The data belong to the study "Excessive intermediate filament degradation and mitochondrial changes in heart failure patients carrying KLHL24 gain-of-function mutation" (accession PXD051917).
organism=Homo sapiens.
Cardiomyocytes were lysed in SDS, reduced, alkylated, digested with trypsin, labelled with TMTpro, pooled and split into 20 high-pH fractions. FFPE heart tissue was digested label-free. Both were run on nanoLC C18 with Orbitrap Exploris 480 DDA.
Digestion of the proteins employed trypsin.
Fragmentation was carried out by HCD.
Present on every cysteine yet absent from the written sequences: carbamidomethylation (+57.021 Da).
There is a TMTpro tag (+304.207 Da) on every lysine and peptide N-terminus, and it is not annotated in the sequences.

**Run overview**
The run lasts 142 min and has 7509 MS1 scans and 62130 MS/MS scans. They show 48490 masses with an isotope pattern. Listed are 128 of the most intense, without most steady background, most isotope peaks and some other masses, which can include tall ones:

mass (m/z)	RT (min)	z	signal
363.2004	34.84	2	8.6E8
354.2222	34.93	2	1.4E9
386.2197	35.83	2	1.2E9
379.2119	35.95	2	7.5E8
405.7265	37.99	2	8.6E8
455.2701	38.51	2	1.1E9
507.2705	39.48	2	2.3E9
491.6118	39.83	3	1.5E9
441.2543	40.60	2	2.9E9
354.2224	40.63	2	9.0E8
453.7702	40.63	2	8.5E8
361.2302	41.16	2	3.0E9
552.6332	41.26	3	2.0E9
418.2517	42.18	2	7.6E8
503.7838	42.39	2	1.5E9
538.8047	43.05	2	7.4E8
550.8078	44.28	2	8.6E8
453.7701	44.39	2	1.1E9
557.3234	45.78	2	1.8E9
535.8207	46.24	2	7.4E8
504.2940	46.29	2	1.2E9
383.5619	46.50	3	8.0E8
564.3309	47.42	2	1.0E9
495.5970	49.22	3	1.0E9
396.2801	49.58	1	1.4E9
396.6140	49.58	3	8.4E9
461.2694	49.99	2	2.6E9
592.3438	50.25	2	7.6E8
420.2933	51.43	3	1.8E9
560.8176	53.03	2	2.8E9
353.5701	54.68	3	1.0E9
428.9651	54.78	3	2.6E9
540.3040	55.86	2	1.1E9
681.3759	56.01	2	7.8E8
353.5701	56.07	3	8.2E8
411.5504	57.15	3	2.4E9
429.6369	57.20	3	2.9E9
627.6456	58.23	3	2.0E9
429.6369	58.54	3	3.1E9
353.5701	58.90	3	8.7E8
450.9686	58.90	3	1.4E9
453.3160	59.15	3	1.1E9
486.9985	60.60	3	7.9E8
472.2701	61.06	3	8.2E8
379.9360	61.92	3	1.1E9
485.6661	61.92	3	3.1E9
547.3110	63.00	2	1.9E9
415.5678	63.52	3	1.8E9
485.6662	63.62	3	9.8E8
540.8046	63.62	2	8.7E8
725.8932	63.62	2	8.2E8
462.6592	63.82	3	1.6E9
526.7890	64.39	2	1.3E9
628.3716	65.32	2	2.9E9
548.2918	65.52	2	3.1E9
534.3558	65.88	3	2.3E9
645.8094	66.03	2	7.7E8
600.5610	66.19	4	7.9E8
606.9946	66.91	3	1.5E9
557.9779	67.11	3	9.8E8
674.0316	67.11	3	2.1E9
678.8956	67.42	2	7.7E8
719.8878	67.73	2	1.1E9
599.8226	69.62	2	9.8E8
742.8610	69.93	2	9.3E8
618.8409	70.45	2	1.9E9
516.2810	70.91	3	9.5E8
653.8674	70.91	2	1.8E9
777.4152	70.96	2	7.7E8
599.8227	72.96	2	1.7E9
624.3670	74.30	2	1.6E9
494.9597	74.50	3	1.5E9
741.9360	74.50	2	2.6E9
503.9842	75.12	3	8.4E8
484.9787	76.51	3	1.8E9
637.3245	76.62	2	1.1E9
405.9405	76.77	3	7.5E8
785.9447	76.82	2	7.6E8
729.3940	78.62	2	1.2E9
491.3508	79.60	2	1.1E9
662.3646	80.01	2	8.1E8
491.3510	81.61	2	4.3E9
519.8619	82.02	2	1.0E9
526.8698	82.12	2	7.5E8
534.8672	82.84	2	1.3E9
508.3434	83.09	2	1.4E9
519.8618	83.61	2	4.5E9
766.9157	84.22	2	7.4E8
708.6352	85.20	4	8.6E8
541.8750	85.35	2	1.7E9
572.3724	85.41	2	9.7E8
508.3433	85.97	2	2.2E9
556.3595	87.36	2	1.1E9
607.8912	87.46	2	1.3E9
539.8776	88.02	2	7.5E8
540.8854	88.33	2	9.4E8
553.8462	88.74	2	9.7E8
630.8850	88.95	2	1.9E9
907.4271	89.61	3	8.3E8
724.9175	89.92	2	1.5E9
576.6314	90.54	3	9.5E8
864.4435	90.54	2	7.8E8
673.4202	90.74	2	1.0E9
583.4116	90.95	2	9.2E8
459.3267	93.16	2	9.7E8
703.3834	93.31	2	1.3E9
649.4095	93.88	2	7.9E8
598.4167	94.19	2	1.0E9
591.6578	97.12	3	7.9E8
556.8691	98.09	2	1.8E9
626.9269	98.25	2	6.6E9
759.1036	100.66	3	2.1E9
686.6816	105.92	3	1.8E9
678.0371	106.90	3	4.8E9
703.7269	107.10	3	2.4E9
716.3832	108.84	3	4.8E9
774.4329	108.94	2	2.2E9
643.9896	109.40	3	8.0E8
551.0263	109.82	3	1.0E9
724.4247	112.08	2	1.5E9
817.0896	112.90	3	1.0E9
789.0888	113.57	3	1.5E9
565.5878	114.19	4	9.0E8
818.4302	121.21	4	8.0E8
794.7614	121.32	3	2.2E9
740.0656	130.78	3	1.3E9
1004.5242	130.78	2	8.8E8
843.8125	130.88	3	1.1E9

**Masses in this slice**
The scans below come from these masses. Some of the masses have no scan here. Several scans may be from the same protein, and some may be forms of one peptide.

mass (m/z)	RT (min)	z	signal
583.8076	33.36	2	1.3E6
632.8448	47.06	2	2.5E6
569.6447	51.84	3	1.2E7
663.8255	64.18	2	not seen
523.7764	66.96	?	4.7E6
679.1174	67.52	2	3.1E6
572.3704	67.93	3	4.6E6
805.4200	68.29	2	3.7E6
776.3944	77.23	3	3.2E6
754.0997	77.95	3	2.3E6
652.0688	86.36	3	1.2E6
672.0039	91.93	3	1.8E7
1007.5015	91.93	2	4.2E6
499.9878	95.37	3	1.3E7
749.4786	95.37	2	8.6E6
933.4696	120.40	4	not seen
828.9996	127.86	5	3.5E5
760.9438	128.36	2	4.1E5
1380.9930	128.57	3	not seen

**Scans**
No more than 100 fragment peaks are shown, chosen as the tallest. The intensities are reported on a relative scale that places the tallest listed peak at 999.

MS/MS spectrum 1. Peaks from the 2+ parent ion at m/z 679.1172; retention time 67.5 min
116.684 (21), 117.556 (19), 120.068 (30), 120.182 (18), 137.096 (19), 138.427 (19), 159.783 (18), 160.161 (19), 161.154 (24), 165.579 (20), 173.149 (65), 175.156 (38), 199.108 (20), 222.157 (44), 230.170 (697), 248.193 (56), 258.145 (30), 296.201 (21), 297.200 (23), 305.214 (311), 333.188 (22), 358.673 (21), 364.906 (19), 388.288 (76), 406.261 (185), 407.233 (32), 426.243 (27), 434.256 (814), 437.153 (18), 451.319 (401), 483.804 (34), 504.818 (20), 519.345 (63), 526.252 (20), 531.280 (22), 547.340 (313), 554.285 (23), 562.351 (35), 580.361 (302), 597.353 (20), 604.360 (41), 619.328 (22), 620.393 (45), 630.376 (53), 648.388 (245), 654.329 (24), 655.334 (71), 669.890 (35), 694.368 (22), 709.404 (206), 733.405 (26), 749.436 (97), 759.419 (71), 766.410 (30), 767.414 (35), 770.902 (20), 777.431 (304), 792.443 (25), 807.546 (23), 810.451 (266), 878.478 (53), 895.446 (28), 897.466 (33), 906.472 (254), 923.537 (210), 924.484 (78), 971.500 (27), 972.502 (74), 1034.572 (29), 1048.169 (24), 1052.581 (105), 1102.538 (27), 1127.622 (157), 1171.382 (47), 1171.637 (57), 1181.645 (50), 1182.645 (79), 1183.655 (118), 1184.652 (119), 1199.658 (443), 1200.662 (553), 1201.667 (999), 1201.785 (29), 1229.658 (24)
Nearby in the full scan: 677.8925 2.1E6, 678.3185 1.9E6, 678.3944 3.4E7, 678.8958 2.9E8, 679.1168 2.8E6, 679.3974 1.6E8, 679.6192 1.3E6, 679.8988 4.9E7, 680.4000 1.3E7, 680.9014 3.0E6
Marked peaks: no assignments
Peptide call: no reliable match

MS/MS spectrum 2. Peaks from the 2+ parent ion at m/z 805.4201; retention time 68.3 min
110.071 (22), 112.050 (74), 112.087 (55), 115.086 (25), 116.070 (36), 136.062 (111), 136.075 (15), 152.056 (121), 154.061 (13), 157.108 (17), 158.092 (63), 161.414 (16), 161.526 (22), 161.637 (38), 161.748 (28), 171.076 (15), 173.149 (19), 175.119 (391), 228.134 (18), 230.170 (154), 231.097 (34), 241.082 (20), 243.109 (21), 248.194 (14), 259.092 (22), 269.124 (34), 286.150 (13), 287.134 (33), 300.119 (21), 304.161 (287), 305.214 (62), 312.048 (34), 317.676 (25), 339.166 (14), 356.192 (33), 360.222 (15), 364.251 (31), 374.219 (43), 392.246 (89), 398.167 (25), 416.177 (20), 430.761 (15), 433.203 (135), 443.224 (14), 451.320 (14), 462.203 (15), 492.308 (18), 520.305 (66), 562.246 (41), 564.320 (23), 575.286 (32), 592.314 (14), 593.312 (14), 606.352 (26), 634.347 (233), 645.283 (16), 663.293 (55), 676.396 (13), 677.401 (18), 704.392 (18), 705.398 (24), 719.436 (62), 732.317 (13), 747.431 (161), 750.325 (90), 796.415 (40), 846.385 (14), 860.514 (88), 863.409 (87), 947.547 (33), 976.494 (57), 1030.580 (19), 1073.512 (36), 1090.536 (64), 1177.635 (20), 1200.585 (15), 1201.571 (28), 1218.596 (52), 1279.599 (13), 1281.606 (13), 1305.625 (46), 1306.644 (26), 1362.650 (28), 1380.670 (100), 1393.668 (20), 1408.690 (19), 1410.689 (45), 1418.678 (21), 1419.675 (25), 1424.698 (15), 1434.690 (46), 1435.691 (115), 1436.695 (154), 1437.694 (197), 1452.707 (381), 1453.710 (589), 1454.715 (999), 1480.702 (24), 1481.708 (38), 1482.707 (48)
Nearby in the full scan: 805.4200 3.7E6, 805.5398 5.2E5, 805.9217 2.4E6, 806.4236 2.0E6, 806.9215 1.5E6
Marked peaks: 175.119 is y1; 304.161 is y2; 433.203 is y3; 562.246 is y4; 663.293 is y5; 750.325 is y6; 863.409 is y7; 976.494 is y8; 1090.536 is y9; 1218.596 is y10; 392.246 is b1; 520.305 is b2; 634.347 is b3; 747.431 is b4; 860.514 is b5; 947.547 is b6; 1177.635 is b8; 157.108 is y1-H2O; 158.092 is y1-NH3; 286.150 is y2-H2O; 287.134 is y2-NH3; 416.177 is y3-NH3; 645.283 is y5-H2O; 732.317 is y6-H2O; 846.385 is y7-NH3; 1073.512 is y9-NH3; 1200.585 is y10-H2O; 1201.571 is y10-NH3; 1030.580 is b7-H2O; 364.251 is a1; 492.308 is a2; 606.352 is a3; 719.436 is a4; 796.415 is parent-H2O 2+; 356.192 is QNI internal; 112.087 is R-NH3 immonium; 305.214 is cleaved tag
Peptide call: SQNILSTEEER
Confidence: 99%
Source protein: MFS-type transporter SLC18B1 (SLC18B1, Q6NT16)

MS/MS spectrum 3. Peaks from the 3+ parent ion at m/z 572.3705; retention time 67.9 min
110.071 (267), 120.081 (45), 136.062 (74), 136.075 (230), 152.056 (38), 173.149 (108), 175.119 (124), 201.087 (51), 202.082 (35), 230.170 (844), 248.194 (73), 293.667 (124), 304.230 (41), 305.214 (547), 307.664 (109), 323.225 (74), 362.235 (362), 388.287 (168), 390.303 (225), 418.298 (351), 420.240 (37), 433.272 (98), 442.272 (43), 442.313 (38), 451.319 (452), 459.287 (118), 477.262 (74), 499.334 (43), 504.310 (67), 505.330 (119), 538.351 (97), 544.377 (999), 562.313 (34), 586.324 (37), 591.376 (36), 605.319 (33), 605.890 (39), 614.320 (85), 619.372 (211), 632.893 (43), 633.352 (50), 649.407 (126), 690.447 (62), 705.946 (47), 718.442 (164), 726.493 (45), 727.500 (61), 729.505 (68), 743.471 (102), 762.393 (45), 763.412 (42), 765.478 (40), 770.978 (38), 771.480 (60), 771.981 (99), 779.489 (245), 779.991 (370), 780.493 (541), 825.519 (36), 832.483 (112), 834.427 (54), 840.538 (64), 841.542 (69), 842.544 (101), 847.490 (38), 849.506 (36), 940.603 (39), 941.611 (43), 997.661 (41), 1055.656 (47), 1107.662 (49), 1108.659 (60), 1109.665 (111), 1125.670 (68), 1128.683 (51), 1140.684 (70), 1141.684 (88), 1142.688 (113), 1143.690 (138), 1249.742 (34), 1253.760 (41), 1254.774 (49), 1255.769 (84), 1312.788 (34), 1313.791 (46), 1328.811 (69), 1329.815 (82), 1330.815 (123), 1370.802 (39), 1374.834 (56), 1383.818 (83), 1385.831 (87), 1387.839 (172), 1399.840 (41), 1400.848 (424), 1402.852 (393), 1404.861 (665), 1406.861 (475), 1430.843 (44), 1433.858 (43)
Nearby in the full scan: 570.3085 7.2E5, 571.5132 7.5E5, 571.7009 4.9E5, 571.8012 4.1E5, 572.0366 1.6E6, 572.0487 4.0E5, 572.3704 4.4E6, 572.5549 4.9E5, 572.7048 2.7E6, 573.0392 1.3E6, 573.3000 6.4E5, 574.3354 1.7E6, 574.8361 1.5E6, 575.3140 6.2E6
Marked peaks: no assignments
Peptide call: no peptide assigned

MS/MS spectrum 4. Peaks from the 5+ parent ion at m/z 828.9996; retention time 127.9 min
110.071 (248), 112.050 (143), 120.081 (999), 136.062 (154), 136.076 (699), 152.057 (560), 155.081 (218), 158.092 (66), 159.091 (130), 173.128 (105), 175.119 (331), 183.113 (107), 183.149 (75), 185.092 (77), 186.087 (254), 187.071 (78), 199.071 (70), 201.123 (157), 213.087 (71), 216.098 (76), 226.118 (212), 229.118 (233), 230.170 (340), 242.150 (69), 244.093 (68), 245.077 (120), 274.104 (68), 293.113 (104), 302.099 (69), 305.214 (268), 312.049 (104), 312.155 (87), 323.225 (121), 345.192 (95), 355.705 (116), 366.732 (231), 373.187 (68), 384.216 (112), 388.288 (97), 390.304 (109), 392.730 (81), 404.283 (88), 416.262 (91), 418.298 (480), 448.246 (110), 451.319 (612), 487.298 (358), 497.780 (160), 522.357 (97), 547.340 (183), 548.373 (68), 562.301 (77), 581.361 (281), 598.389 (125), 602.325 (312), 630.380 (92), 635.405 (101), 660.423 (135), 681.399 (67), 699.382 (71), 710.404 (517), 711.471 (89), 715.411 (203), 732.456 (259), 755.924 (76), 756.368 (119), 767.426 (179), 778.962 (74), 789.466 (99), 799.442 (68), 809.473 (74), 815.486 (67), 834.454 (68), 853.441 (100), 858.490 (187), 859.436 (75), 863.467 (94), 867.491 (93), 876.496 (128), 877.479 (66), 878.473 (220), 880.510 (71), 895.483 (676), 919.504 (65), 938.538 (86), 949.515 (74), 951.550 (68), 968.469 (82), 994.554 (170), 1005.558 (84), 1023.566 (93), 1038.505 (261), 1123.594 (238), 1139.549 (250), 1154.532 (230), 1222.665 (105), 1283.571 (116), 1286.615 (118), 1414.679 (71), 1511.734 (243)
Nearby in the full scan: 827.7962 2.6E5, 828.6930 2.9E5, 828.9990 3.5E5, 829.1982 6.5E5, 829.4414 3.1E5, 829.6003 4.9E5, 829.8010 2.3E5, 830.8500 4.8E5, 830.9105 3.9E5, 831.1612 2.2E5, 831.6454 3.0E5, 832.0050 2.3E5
Marked peaks: 175.119 is y1; 416.262 is y4; 487.298 is y5; 602.325 is y6; 715.411 is y7; 878.473 is y8; 1038.505 is y9; 1139.549 is y10; 1286.615 is y11; 1414.679 is y13; 1511.734 is y14; 756.368 is y14 2+; 418.298 is b1; 581.361 is b2; 710.404 is b3; 767.426 is b4; 895.483 is b5; 994.554 is b6; 1123.594 is b7; 1222.665 is b8; 158.092 is y1-NH3; 877.479 is b5-H2O; 390.304 is a1; 867.491 is a5; 155.081 is PG internal; 173.128 is VT-CO internal; 183.113 is VT-H2O internal; 186.087 is GQ internal; 187.071 is EG internal; 201.123 is VT internal; 226.118 is QP internal; 229.118 is VE internal; 242.150 is AGL internal; 244.093 is DAG internal; 245.077 is DE internal; 274.104 is TGD internal; 293.113 is YE internal; 302.099 is GDE internal; 373.187 is PGAF internal; 120.081 is F immonium; 136.076 is Y immonium; 305.214 is cleaved tag
Peptide call: IYEGQVEVTGDEYNVESIDGQPGAFTCYLDAGLAR
Confidence: 99%
Source protein: Large ribosomal subunit protein uL18 (RPL5, P46777)

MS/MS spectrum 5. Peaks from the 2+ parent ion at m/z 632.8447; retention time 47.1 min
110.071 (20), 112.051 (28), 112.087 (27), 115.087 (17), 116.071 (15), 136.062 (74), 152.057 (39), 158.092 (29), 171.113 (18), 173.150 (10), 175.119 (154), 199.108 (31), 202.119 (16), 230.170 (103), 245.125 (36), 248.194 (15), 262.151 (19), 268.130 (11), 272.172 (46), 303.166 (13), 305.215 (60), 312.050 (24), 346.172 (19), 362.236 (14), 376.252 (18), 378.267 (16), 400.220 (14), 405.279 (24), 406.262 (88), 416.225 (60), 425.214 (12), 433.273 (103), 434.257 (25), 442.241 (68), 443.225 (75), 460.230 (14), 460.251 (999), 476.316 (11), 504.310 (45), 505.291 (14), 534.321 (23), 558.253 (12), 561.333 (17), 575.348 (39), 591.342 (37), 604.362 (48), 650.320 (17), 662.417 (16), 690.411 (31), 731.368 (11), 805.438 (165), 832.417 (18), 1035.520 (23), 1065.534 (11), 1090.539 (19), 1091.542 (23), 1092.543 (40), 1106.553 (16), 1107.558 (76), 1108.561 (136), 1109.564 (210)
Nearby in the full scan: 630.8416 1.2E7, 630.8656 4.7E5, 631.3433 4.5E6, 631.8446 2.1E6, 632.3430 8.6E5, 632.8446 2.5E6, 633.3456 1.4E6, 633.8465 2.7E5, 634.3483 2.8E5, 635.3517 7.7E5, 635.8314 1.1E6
Marked peaks: 175.119 is y1; 262.151 is y2; 460.251 is y4; 731.368 is y7; 832.417 is y8; 433.273 is b1; 534.321 is b2; 591.342 is b3; 690.411 is b4; 805.438 is b5; 158.092 is y1-NH3; 245.125 is y2-NH3; 346.172 is y3-NH3; 442.241 is y4-H2O; 443.225 is y4-NH3; 558.253 is y5-NH3; 405.279 is a1; 662.417 is a4; 171.113 is PT-CO internal; 199.108 is PT internal; 112.087 is R-NH3 immonium; 305.215 is cleaved tag
Peptide call: QTGVDPTSR
Confidence: 99%
Source protein: Zinc finger protein 608 (ZNF608, Q9ULD9)

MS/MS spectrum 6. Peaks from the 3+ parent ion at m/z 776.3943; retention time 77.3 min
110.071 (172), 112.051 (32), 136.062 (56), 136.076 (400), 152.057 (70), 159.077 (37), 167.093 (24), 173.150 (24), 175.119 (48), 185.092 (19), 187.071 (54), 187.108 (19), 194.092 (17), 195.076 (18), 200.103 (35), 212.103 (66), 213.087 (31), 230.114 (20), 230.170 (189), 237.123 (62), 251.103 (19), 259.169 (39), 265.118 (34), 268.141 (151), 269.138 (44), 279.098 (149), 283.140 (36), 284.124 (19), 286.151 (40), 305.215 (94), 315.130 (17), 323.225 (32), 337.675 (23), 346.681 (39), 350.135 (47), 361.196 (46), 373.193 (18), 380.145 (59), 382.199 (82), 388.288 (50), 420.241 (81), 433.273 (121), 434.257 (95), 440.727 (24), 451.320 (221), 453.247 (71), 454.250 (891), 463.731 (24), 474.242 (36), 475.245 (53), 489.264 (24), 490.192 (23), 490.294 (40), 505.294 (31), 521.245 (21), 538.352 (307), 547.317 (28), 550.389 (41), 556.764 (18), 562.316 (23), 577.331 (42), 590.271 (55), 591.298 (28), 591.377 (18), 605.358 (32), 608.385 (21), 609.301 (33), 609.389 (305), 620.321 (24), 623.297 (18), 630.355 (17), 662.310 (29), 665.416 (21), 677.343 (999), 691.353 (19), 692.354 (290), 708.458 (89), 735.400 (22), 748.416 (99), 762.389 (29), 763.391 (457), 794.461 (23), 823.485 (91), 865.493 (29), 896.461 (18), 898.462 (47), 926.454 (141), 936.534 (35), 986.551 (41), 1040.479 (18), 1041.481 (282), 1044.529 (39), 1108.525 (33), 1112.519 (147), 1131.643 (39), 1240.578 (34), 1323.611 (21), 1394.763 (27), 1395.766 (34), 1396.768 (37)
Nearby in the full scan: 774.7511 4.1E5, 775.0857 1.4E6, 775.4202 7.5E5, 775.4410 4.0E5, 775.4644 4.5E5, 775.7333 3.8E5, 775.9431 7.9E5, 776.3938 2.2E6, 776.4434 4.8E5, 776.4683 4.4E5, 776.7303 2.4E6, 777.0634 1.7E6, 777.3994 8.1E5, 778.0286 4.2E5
Marked peaks: 451.320 is y1; 538.352 is y2; 609.389 is y3; 708.458 is y4; 823.485 is y5; 986.551 is y6; 433.273 is b1; 490.294 is b2; 577.331 is b3; 692.354 is b4; 763.391 is b5; 926.454 is b6; 1041.481 is b7; 1112.519 is b8; 1240.578 is b9; 591.377 is y3-H2O; 1323.611 is b10-H2O; 735.400 is a5; 898.462 is a6; 315.130 is DAQ internal; 350.135 is DAY internal; 380.145 is TYD internal; 136.076 is Y immonium; 305.215 is cleaved tag
Peptide call: QGSDAYDAQTYDVASK
Confidence: 99%
Source protein: Midasin (MDN1, Q9NU22)

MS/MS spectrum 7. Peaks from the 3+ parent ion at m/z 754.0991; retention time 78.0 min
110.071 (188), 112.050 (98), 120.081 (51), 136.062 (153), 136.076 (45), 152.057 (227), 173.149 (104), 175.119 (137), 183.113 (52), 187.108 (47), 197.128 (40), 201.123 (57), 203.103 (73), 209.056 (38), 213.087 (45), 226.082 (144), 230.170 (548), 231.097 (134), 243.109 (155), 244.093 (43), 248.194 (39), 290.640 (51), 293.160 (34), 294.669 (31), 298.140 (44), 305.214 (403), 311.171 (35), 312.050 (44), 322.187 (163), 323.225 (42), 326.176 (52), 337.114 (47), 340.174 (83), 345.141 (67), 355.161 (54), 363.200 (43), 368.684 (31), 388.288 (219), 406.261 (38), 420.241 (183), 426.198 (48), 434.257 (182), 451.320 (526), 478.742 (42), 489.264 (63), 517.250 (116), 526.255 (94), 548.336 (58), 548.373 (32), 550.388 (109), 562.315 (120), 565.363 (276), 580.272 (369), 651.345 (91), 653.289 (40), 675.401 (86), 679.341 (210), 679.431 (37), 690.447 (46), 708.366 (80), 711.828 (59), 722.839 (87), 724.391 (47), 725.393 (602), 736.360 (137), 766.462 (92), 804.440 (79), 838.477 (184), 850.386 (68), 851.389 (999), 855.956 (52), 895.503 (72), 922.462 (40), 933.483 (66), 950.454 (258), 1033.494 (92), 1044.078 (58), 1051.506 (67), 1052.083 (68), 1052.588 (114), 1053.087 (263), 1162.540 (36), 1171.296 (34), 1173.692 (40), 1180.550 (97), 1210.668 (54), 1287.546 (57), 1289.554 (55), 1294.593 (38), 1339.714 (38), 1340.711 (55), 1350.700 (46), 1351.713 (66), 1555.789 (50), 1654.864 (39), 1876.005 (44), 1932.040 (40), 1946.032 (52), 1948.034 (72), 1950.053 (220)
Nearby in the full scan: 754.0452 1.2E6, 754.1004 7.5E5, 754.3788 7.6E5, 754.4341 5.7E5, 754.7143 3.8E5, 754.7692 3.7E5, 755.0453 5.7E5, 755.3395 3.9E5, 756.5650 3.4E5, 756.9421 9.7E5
Marked peaks: 451.320 is y1; 550.388 is y2; 679.431 is y3; 766.462 is y4; 895.503 is y5; 434.257 is b1; 562.315 is b2; 675.401 is b3; 804.440 is b4; 933.483 is b5; 855.956 is b9 2+; 406.261 is a1; 305.214 is cleaved tag
Peptide call: EQLEEKESEVK
Confidence: 90%
Source protein: Liprin-beta-1 (PPFIBP1, Q86W92)
Probable second peptide in the scan: DCVGDVTENQICNK/3 at m/z 754.05, with 565.363 is y2; 580.272 is b2; 679.341 is b3; 725.393 is y3; 736.360 is b4; 838.477 is y4; 851.389 is b5; 950.454 is b6; 1051.506 is b7; 1180.550 is b8; 1294.593 is b9

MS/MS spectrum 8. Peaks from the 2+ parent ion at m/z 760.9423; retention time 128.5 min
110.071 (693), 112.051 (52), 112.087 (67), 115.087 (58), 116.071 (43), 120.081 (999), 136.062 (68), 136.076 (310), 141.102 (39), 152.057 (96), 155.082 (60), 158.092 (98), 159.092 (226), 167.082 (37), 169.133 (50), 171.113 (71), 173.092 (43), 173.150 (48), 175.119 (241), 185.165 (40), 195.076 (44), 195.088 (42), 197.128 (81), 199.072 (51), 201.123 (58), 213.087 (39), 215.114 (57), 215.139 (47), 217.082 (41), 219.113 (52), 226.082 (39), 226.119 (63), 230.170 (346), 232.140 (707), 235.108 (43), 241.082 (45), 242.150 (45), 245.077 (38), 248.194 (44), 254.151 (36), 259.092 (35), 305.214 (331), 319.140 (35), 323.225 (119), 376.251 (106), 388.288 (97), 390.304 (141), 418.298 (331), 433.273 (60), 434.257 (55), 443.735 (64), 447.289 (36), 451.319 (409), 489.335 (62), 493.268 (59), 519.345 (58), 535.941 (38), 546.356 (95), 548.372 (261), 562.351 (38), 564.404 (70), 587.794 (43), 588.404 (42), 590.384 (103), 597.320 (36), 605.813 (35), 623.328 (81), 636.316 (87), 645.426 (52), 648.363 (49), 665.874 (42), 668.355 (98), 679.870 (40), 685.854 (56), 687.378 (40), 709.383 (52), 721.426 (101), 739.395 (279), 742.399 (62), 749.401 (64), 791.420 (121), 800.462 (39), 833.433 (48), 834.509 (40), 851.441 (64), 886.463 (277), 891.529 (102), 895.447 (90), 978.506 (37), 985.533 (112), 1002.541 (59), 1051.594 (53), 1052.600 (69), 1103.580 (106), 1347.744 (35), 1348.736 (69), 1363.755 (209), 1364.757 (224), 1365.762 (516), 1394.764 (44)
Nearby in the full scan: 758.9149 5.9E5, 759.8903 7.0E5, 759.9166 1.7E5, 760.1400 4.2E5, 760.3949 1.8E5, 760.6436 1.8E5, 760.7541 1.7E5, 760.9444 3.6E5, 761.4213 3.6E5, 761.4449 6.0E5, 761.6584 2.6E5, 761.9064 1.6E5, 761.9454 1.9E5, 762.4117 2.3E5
Marked peaks: 175.119 is y1; 232.140 is y2; 687.378 is y7; 800.462 is y8; 1002.541 is y10; 1103.580 is y11; 418.298 is b1; 519.345 is b2; 590.384 is b3; 721.426 is b4; 834.509 is b5; 891.529 is b6; 158.092 is y1-NH3; 215.114 is y2-NH3; 390.304 is a1; 112.087 is R-NH3 immonium; 305.214 is cleaved tag
Peptide call: ITAMLGVLADGR
Confidence: 99%
Source protein: Pogo transposable element with KRAB domain (POGK, Q9P215)
Probable second peptide in the scan: EYAAFVLGAAFSSNPK/3 at m/z 760.75, with 451.319 is y1; 548.372 is y2; 597.320 is b2; 668.355 is b3; 739.395 is b4; 886.463 is b5; 985.533 is b6

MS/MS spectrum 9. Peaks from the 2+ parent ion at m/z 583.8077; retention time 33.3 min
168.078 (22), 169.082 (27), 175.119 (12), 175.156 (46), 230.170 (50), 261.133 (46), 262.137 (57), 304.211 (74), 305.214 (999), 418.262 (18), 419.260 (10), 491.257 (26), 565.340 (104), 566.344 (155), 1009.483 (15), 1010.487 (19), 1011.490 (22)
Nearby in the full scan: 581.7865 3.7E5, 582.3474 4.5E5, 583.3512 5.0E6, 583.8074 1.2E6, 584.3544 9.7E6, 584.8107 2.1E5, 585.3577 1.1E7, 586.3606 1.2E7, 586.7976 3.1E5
Marked peaks: 175.119 is y1; 491.257 is y5; 305.214 is cleaved tag
Peptide call: AGAGDASGTR
Confidence: 60%
Source protein: Very-long-chain (3R)-3-hydroxyacyl-CoA dehydratase 2 (HACD2, Q6Y1H2), if the peptide is right

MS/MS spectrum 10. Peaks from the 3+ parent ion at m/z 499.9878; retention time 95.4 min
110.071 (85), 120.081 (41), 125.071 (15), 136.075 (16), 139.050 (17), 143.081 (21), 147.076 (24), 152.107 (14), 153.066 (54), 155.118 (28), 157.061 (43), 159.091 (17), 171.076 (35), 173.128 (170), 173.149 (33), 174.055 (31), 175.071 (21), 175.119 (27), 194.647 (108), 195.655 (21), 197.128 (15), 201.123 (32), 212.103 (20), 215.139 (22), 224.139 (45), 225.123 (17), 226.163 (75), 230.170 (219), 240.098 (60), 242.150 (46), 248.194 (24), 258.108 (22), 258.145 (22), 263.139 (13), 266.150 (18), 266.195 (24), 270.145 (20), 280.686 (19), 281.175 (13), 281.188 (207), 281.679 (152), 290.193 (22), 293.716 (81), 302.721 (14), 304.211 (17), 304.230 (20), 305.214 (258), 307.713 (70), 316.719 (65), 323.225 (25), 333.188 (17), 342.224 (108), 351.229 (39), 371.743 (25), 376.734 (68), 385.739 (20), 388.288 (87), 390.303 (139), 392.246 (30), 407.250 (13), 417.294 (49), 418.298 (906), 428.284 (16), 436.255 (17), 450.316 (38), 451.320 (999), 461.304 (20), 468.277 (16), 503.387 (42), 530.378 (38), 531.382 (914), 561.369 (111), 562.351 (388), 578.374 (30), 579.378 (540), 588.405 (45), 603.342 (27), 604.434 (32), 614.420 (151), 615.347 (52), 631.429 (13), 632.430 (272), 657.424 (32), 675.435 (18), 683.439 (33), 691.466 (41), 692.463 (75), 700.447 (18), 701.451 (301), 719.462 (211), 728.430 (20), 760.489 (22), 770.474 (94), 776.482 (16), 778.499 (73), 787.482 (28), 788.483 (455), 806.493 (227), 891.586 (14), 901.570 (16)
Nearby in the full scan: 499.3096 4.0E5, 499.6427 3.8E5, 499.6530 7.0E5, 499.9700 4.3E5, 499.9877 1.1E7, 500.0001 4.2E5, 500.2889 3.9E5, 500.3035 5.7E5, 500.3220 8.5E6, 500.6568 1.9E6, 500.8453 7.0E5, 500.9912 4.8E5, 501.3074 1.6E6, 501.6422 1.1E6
Marked peaks: 451.320 is y1; 226.163 is y1 2+; 579.378 is y2; 290.193 is y2 2+; 692.463 is y3; 418.298 is b1; 531.382 is b2; 632.430 is b3; 719.462 is b4; 806.493 is b5; 561.369 is y2-H2O; 562.351 is y2-NH3; 281.679 is y2-NH3 2+; 675.435 is y3-NH3; 614.420 is b3-H2O; 701.451 is b4-H2O; 788.483 is b5-H2O; 901.570 is b6-H2O; 390.303 is a1; 503.387 is a2; 604.434 is a3; 691.466 is a4; 778.499 is a5; 147.076 is SS-CO internal; 157.061 is SS-H2O internal; 173.128 is SL-CO internal; 175.071 is SS internal; 197.128 is LT-H2O internal; 201.123 is SL internal; 215.139 is LT internal; 242.150 is LQ internal; 305.214 is cleaved tag
Peptide call: LLTSSLQK
Confidence: 99%
Source protein: Liprin-beta-1 (PPFIBP1, Q86W92)

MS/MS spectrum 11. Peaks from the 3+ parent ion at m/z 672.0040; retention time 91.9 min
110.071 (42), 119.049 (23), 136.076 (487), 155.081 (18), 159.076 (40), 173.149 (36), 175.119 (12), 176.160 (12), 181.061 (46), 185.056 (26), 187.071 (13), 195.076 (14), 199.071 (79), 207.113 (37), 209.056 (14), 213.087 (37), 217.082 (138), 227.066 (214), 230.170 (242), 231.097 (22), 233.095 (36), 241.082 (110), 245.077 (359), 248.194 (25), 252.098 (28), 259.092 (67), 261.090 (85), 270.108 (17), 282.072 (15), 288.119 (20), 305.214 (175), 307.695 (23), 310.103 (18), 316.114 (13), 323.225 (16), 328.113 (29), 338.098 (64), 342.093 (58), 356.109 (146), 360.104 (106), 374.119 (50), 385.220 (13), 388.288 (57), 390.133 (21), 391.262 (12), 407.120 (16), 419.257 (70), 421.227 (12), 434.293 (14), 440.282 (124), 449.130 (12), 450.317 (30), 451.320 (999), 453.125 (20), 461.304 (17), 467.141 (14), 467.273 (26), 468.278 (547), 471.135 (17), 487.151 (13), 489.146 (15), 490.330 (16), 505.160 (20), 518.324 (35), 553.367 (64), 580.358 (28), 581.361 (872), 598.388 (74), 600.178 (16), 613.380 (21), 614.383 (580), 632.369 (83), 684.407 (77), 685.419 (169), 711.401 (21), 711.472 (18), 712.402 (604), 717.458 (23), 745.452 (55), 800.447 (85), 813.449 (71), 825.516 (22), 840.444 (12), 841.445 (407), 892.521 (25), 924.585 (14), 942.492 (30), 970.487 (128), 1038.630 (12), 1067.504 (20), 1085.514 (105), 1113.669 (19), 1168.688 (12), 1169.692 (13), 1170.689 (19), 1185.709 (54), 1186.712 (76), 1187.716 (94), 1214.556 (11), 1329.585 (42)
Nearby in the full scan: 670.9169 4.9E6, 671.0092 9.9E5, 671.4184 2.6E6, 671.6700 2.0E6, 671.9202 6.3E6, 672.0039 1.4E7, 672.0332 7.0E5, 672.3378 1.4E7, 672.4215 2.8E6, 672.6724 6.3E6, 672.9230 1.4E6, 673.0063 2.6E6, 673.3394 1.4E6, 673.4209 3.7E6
Marked peaks: 451.320 is y1; 614.383 is y2; 307.695 is y2 2+; 685.419 is y3; 800.447 is y4; 468.278 is b1; 581.361 is b2; 712.402 is b3; 841.445 is b4; 970.487 is b5; 1085.514 is b6; 1214.556 is b7; 1329.585 is b8; 434.293 is y1-NH3; 1067.504 is b6-H2O; 440.282 is a1; 553.367 is a2; 684.407 is a3; 813.449 is a4; 942.492 is a5; 159.076 is DA-CO internal; 187.071 is DA internal; 217.082 is ED-CO internal; 227.066 is ED-H2O internal; 231.097 is EE-CO internal; 233.095 is ME-CO internal; 241.082 is EE-H2O internal; 245.077 is ED internal; 259.092 is EE internal; 261.090 is ME internal; 316.114 is EDA internal; 342.093 is DED-H2O internal; 356.109 is EED-H2O internal; 360.104 is DED internal; 374.119 is EED internal; 390.133 is MEE internal; 489.146 is EDED internal; 505.160 is MEED internal; 136.076 is Y immonium; 305.214 is cleaved tag
Peptide call: YLMEEDEDAYK
Confidence: 99%
Source protein: Large ribosomal subunit protein uL18 (RPL5, P46777)

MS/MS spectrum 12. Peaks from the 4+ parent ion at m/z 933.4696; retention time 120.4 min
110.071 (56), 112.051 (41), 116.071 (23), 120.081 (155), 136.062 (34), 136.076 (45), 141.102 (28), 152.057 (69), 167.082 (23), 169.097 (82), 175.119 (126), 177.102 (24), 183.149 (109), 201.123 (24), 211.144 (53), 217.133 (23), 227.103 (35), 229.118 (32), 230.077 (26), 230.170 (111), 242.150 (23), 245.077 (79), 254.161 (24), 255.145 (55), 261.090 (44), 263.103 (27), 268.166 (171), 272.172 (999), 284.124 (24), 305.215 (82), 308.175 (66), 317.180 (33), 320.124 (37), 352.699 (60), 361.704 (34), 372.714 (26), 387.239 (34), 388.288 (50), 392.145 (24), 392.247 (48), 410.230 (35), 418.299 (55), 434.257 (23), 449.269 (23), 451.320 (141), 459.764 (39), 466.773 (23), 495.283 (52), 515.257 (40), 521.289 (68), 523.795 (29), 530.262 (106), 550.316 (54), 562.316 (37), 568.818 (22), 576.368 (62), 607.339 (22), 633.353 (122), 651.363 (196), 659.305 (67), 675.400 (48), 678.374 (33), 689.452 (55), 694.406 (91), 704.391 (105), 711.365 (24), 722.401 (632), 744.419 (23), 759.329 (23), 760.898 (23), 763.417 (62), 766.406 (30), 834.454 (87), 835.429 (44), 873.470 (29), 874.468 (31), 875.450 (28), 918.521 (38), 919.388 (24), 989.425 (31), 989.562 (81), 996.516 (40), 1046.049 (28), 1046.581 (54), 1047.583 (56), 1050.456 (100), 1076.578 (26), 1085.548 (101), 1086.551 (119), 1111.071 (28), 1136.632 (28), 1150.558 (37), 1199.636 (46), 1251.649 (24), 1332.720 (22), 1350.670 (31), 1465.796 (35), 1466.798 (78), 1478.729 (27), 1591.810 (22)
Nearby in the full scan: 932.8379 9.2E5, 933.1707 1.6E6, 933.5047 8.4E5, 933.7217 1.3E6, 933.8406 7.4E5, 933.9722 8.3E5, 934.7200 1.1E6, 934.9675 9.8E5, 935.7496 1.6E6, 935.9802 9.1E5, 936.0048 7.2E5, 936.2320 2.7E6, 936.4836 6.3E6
Marked peaks: 175.119 is y1; 272.172 is y2; 515.257 is y4; 759.329 is y6; 989.425 is y8; 711.365 is y9 2+; 760.898 is y10 2+; 875.450 is y12 2+; 996.516 is y14 2+; 1046.049 is y15 2+; 392.247 is b1; 449.269 is b2; 550.316 is b3; 651.363 is b4; 722.401 is b5; 989.562 is b8; 1136.632 is b9; 1251.649 is b10; 254.161 is y2-H2O; 255.145 is y2-NH3; 633.353 is b4-H2O; 704.391 is b5-H2O; 694.406 is a5; 141.102 is AP-CO internal; 169.097 is AP internal; 183.149 is PL-CO internal; 201.123 is TV internal; 211.144 is PL internal; 229.118 is EV internal; 242.150 is IQ internal; 245.077 is DE internal; 261.090 is EM internal; 263.103 is FD internal; 268.166 is PLG internal; 320.124 is GFD internal; 392.145 is FDE internal; 530.262 is PLGFD internal; 659.305 is PLGFDE internal; 120.081 is F immonium; 305.215 is cleaved tag
Peptide call: SGTTAPLGFDEMEVEIQTVKTEEDQDPR
Confidence: 99%
Source protein: Midasin (MDN1, Q9NU22)

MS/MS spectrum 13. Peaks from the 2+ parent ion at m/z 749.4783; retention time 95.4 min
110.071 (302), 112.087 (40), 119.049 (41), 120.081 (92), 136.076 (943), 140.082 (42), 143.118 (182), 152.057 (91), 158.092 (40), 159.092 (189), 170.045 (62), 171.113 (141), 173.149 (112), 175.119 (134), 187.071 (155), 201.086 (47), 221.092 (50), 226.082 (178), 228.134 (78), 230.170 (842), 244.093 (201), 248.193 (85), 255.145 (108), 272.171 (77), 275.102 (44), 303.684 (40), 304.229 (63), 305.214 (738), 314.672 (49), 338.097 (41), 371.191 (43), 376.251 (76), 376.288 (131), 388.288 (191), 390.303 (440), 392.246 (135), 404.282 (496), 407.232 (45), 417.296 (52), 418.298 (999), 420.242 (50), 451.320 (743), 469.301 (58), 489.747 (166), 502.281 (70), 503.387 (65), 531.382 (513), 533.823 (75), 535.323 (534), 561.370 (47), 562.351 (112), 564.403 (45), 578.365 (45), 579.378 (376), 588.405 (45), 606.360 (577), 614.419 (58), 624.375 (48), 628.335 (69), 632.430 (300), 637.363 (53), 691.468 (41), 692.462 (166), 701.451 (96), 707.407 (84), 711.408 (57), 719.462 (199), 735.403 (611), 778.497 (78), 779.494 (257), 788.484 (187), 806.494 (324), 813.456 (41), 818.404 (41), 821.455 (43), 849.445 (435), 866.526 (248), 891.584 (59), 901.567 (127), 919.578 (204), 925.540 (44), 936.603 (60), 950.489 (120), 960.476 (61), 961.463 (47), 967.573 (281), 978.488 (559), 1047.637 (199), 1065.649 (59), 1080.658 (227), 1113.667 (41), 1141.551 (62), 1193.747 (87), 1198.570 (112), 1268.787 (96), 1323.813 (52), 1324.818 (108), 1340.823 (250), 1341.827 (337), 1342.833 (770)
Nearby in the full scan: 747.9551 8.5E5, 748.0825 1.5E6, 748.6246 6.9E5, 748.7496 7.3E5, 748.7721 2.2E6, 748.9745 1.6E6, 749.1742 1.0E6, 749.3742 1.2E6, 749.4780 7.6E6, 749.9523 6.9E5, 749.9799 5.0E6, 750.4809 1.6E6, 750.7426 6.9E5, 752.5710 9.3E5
Same neutral mass as scan 10, at another charge and at about the same time. Recurring here: that scan's b1, b2, b3, b4, b5, y1, y2 and y3.
Marked peaks: 451.320 is y1; 579.378 is y2; 692.462 is y3; 779.494 is y4; 866.526 is y5; 967.573 is y6; 1080.658 is y7; 418.298 is b1; 531.382 is b2; 632.430 is b3; 719.462 is b4; 806.494 is b5; 919.578 is b6; 1047.637 is b7; 561.370 is y2-H2O; 562.351 is y2-NH3; 614.419 is b3-H2O; 701.451 is b4-H2O; 788.484 is b5-H2O; 901.567 is b6-H2O; 390.303 is a1; 503.387 is a2; 691.468 is a4; 778.497 is a5; 891.584 is a6; 305.214 is cleaved tag
Peptide call: LLTSSLQK
Confidence: 99%
Source protein: Liprin-beta-1 (PPFIBP1, Q86W92)

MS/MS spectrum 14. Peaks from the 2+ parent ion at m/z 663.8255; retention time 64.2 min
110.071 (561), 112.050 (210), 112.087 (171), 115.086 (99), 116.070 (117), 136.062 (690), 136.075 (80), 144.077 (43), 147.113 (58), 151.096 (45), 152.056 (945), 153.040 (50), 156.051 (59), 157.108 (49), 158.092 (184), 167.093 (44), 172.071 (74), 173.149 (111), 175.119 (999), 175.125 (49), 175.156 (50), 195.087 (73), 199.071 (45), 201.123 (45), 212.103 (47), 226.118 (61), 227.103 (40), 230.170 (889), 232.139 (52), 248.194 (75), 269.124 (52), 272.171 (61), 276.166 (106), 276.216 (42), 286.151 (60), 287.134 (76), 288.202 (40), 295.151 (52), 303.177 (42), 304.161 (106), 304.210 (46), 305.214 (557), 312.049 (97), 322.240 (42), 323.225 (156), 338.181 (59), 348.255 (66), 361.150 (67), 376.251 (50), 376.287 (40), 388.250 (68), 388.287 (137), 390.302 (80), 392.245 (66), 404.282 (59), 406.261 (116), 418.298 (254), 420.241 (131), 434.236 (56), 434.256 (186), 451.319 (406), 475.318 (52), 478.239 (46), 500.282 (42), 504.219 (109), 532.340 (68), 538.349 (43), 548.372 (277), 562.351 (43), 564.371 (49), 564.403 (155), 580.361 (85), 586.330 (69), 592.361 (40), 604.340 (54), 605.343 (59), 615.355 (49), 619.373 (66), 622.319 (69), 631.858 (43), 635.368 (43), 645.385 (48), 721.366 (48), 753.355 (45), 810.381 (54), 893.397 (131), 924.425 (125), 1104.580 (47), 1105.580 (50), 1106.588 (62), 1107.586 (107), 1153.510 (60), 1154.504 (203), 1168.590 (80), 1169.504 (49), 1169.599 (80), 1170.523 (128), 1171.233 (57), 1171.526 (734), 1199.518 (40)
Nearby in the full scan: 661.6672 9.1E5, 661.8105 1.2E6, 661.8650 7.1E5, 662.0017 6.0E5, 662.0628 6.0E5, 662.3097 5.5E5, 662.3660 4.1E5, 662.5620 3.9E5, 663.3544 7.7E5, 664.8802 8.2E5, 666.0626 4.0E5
Marked peaks: 175.119 is y1; 304.161 is y2; 893.397 is y8; 434.256 is b1; 622.319 is b3; 753.355 is b4; 810.381 is b5; 924.425 is b6; 157.108 is y1-H2O; 158.092 is y1-NH3; 286.151 is y2-H2O; 287.134 is y2-NH3; 406.261 is a1; 112.087 is R-NH3 immonium; 305.214 is cleaved tag
Peptide call: EMGMGNVER
Confidence: 99%
Source protein: Midasin (MDN1, Q9NU22)

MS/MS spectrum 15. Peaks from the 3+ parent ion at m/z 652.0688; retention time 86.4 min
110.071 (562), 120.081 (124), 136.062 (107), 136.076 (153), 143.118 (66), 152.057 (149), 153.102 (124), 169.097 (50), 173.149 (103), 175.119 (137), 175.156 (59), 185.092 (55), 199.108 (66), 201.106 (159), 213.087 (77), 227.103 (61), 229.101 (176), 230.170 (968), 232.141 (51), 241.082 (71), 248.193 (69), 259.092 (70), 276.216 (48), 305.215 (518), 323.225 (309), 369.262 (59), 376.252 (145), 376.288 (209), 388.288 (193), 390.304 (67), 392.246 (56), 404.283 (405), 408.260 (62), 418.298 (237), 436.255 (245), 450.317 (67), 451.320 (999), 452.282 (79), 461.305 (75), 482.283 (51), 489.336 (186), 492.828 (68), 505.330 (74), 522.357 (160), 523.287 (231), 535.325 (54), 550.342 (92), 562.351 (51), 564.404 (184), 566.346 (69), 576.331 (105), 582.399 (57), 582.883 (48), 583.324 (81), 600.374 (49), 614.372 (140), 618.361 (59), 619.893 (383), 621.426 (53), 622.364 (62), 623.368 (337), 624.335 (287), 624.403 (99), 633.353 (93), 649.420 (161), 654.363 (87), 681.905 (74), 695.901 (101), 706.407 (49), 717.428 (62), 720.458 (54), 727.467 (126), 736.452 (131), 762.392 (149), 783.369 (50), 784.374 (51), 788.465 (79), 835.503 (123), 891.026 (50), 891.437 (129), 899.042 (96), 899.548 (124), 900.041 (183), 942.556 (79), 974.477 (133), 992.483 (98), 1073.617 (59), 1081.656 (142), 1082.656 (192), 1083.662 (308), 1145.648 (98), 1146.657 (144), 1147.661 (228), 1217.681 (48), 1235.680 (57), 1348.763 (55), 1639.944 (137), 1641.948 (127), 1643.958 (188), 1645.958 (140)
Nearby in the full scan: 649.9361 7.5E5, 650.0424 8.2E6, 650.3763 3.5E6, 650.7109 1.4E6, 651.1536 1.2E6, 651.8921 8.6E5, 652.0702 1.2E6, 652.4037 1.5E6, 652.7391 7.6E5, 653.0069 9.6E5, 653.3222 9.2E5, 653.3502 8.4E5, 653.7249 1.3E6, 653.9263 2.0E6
Marked peaks: 451.320 is y1; 564.404 is y2; 727.467 is y3; 942.556 is y5; 1217.681 is y7; 369.262 is b1 2+; 550.342 is b4 2+; 614.372 is b5 2+; 695.901 is b6 2+; 1081.656 is b4-H2O; 1082.656 is b4-NH3; 120.081 is F immonium; 136.076 is Y immonium; 305.215 is cleaved tag
Peptide call: KQFSQYIK
Confidence: 99%
Source protein: Large ribosomal subunit protein uL18 (RPL5, P46777)

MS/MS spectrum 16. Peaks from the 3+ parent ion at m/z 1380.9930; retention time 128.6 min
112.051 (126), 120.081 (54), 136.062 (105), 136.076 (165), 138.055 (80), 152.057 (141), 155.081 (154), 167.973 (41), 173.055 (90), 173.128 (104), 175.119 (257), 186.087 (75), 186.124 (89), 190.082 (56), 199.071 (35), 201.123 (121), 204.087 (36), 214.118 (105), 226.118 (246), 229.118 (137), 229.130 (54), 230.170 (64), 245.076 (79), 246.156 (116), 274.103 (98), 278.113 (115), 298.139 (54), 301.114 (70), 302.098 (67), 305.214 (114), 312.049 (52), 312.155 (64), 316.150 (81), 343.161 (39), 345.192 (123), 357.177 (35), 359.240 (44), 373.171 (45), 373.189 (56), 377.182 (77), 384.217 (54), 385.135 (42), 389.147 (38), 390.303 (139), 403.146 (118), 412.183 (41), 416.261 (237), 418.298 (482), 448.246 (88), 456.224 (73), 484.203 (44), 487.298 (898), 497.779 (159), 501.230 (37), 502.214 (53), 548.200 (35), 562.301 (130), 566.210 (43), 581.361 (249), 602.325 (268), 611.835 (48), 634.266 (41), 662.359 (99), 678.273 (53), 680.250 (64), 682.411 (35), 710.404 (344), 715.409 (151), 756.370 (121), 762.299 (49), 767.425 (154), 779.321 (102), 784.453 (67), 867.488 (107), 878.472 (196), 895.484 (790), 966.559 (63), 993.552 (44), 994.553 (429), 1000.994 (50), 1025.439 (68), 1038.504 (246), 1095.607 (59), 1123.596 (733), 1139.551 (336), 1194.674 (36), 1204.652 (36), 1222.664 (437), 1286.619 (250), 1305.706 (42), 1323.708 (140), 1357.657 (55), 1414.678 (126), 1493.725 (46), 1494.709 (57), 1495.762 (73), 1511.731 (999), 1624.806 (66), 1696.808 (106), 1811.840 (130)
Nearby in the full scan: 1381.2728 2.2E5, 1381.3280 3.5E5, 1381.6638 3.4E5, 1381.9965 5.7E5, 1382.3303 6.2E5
Same neutral mass as scan 4, in a different charge state. Recurring here: that scan's y7, y8, y9, y10, y11, y13, y14 and y14 2+.
Marked peaks: 175.119 is y1; 246.156 is y2; 359.240 is y3; 416.261 is y4; 487.298 is y5; 602.325 is y6; 715.409 is y7; 878.472 is y8; 1038.504 is y9; 1139.551 is y10; 1286.619 is y11; 1357.657 is y12; 1414.678 is y13; 1511.731 is y14; 756.370 is y14 2+; 1696.808 is y16; 1811.840 is y17; 418.298 is b1; 581.361 is b2; 710.404 is b3; 767.425 is b4; 895.484 is b5; 994.553 is b6; 1123.596 is b7; 1222.664 is b8; 1323.708 is b9; 1495.762 is b11; 1624.806 is b12; 229.130 is y2-NH3; 1493.725 is y14-H2O; 1494.709 is y14-NH3; 1204.652 is b8-H2O; 1305.706 is b9-H2O; 390.303 is a1; 682.411 is a3; 867.488 is a5; 966.559 is a6; 1095.607 is a7; 1194.674 is a8; 155.081 is PG internal; 173.055 is GD internal; 173.128 is VT-CO internal; 186.087 is GQ internal; 186.124 is NV-CO internal; 201.123 is VT internal; 214.118 is NV internal; 226.118 is QP internal; 229.118 is VE internal; 245.076 is DE internal; 274.103 is TGD internal; 278.113 is YN internal; 298.139 is VES-H2O internal; 301.114 is DGQ internal; 302.098 is GDE internal; 316.150 is VES internal; 343.161 is NVE internal; 357.177 is QVE internal; 373.171 is VTGD internal; 373.189 is PGAF internal; 377.182 is YNV internal; 403.146 is TGDE internal; 634.266 is PGAFTC internal; 120.081 is F immonium; 136.076 is Y immonium; 305.214 is cleaved tag
Peptide call: IYEGQVEVTGDEYNVESIDGQPGAFTCYLDAGLAR
Confidence: 99%
Source protein: Large ribosomal subunit protein uL18 (RPL5, P46777)

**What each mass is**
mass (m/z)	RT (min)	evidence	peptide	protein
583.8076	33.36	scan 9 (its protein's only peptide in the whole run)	AGAGDASGTR (uncertain)	HACD2, if the peptide is right (rests on one peptide)
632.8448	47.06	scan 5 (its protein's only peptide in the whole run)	QTGVDPTSR	ZNF608 (rests on one peptide)
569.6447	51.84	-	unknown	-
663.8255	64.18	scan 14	EMGMGNVER	MDN1
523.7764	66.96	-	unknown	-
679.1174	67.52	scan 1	unknown	-
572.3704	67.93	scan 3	unknown	-
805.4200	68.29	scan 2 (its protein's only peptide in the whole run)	SQNILSTEEER	SLC18B1 (rests on one peptide)
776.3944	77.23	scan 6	QGSDAYDAQTYDVASK	MDN1
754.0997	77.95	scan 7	EQLEEKESEVK	PPFIBP1
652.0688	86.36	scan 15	KQFSQYIK	RPL5
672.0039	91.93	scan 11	YLMEEDEDAYK	RPL5
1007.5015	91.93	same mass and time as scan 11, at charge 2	YLMEEDEDAYK	RPL5
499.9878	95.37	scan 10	LLTSSLQK	PPFIBP1
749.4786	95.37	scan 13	LLTSSLQK	PPFIBP1
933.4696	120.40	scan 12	SGTTAPLGFDEMEVEIQTVKTEEDQDPR	MDN1
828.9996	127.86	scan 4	IYEGQVEVTGDEYNVESIDGQPGAFTCYLDAGLAR	RPL5
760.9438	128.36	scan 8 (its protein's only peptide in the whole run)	ITAMLGVLADGR	POGK (rests on one peptide)
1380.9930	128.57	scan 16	IYEGQVEVTGDEYNVESIDGQPGAFTCYLDAGLAR	RPL5

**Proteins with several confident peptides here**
- Scans 4, 11, 15 and 16: 3 peptides of Large ribosomal subunit protein uL18 (RPL5, P46777). These scans cover residues 118-152 and 210-228 of its 297 residues.
- Scans 6, 12 and 14: 3 peptides of Midasin (MDN1, Q9NU22). These scans cover residues 4216-4224, 5153-5168 and 5214-5241 of its 5596 residues.
- Scans 7, 10 and 13: 2 peptides of Liprin-beta-1 (PPFIBP1, Q86W92). These scans cover residues 271-281 and 456-463 of its 1011 residues.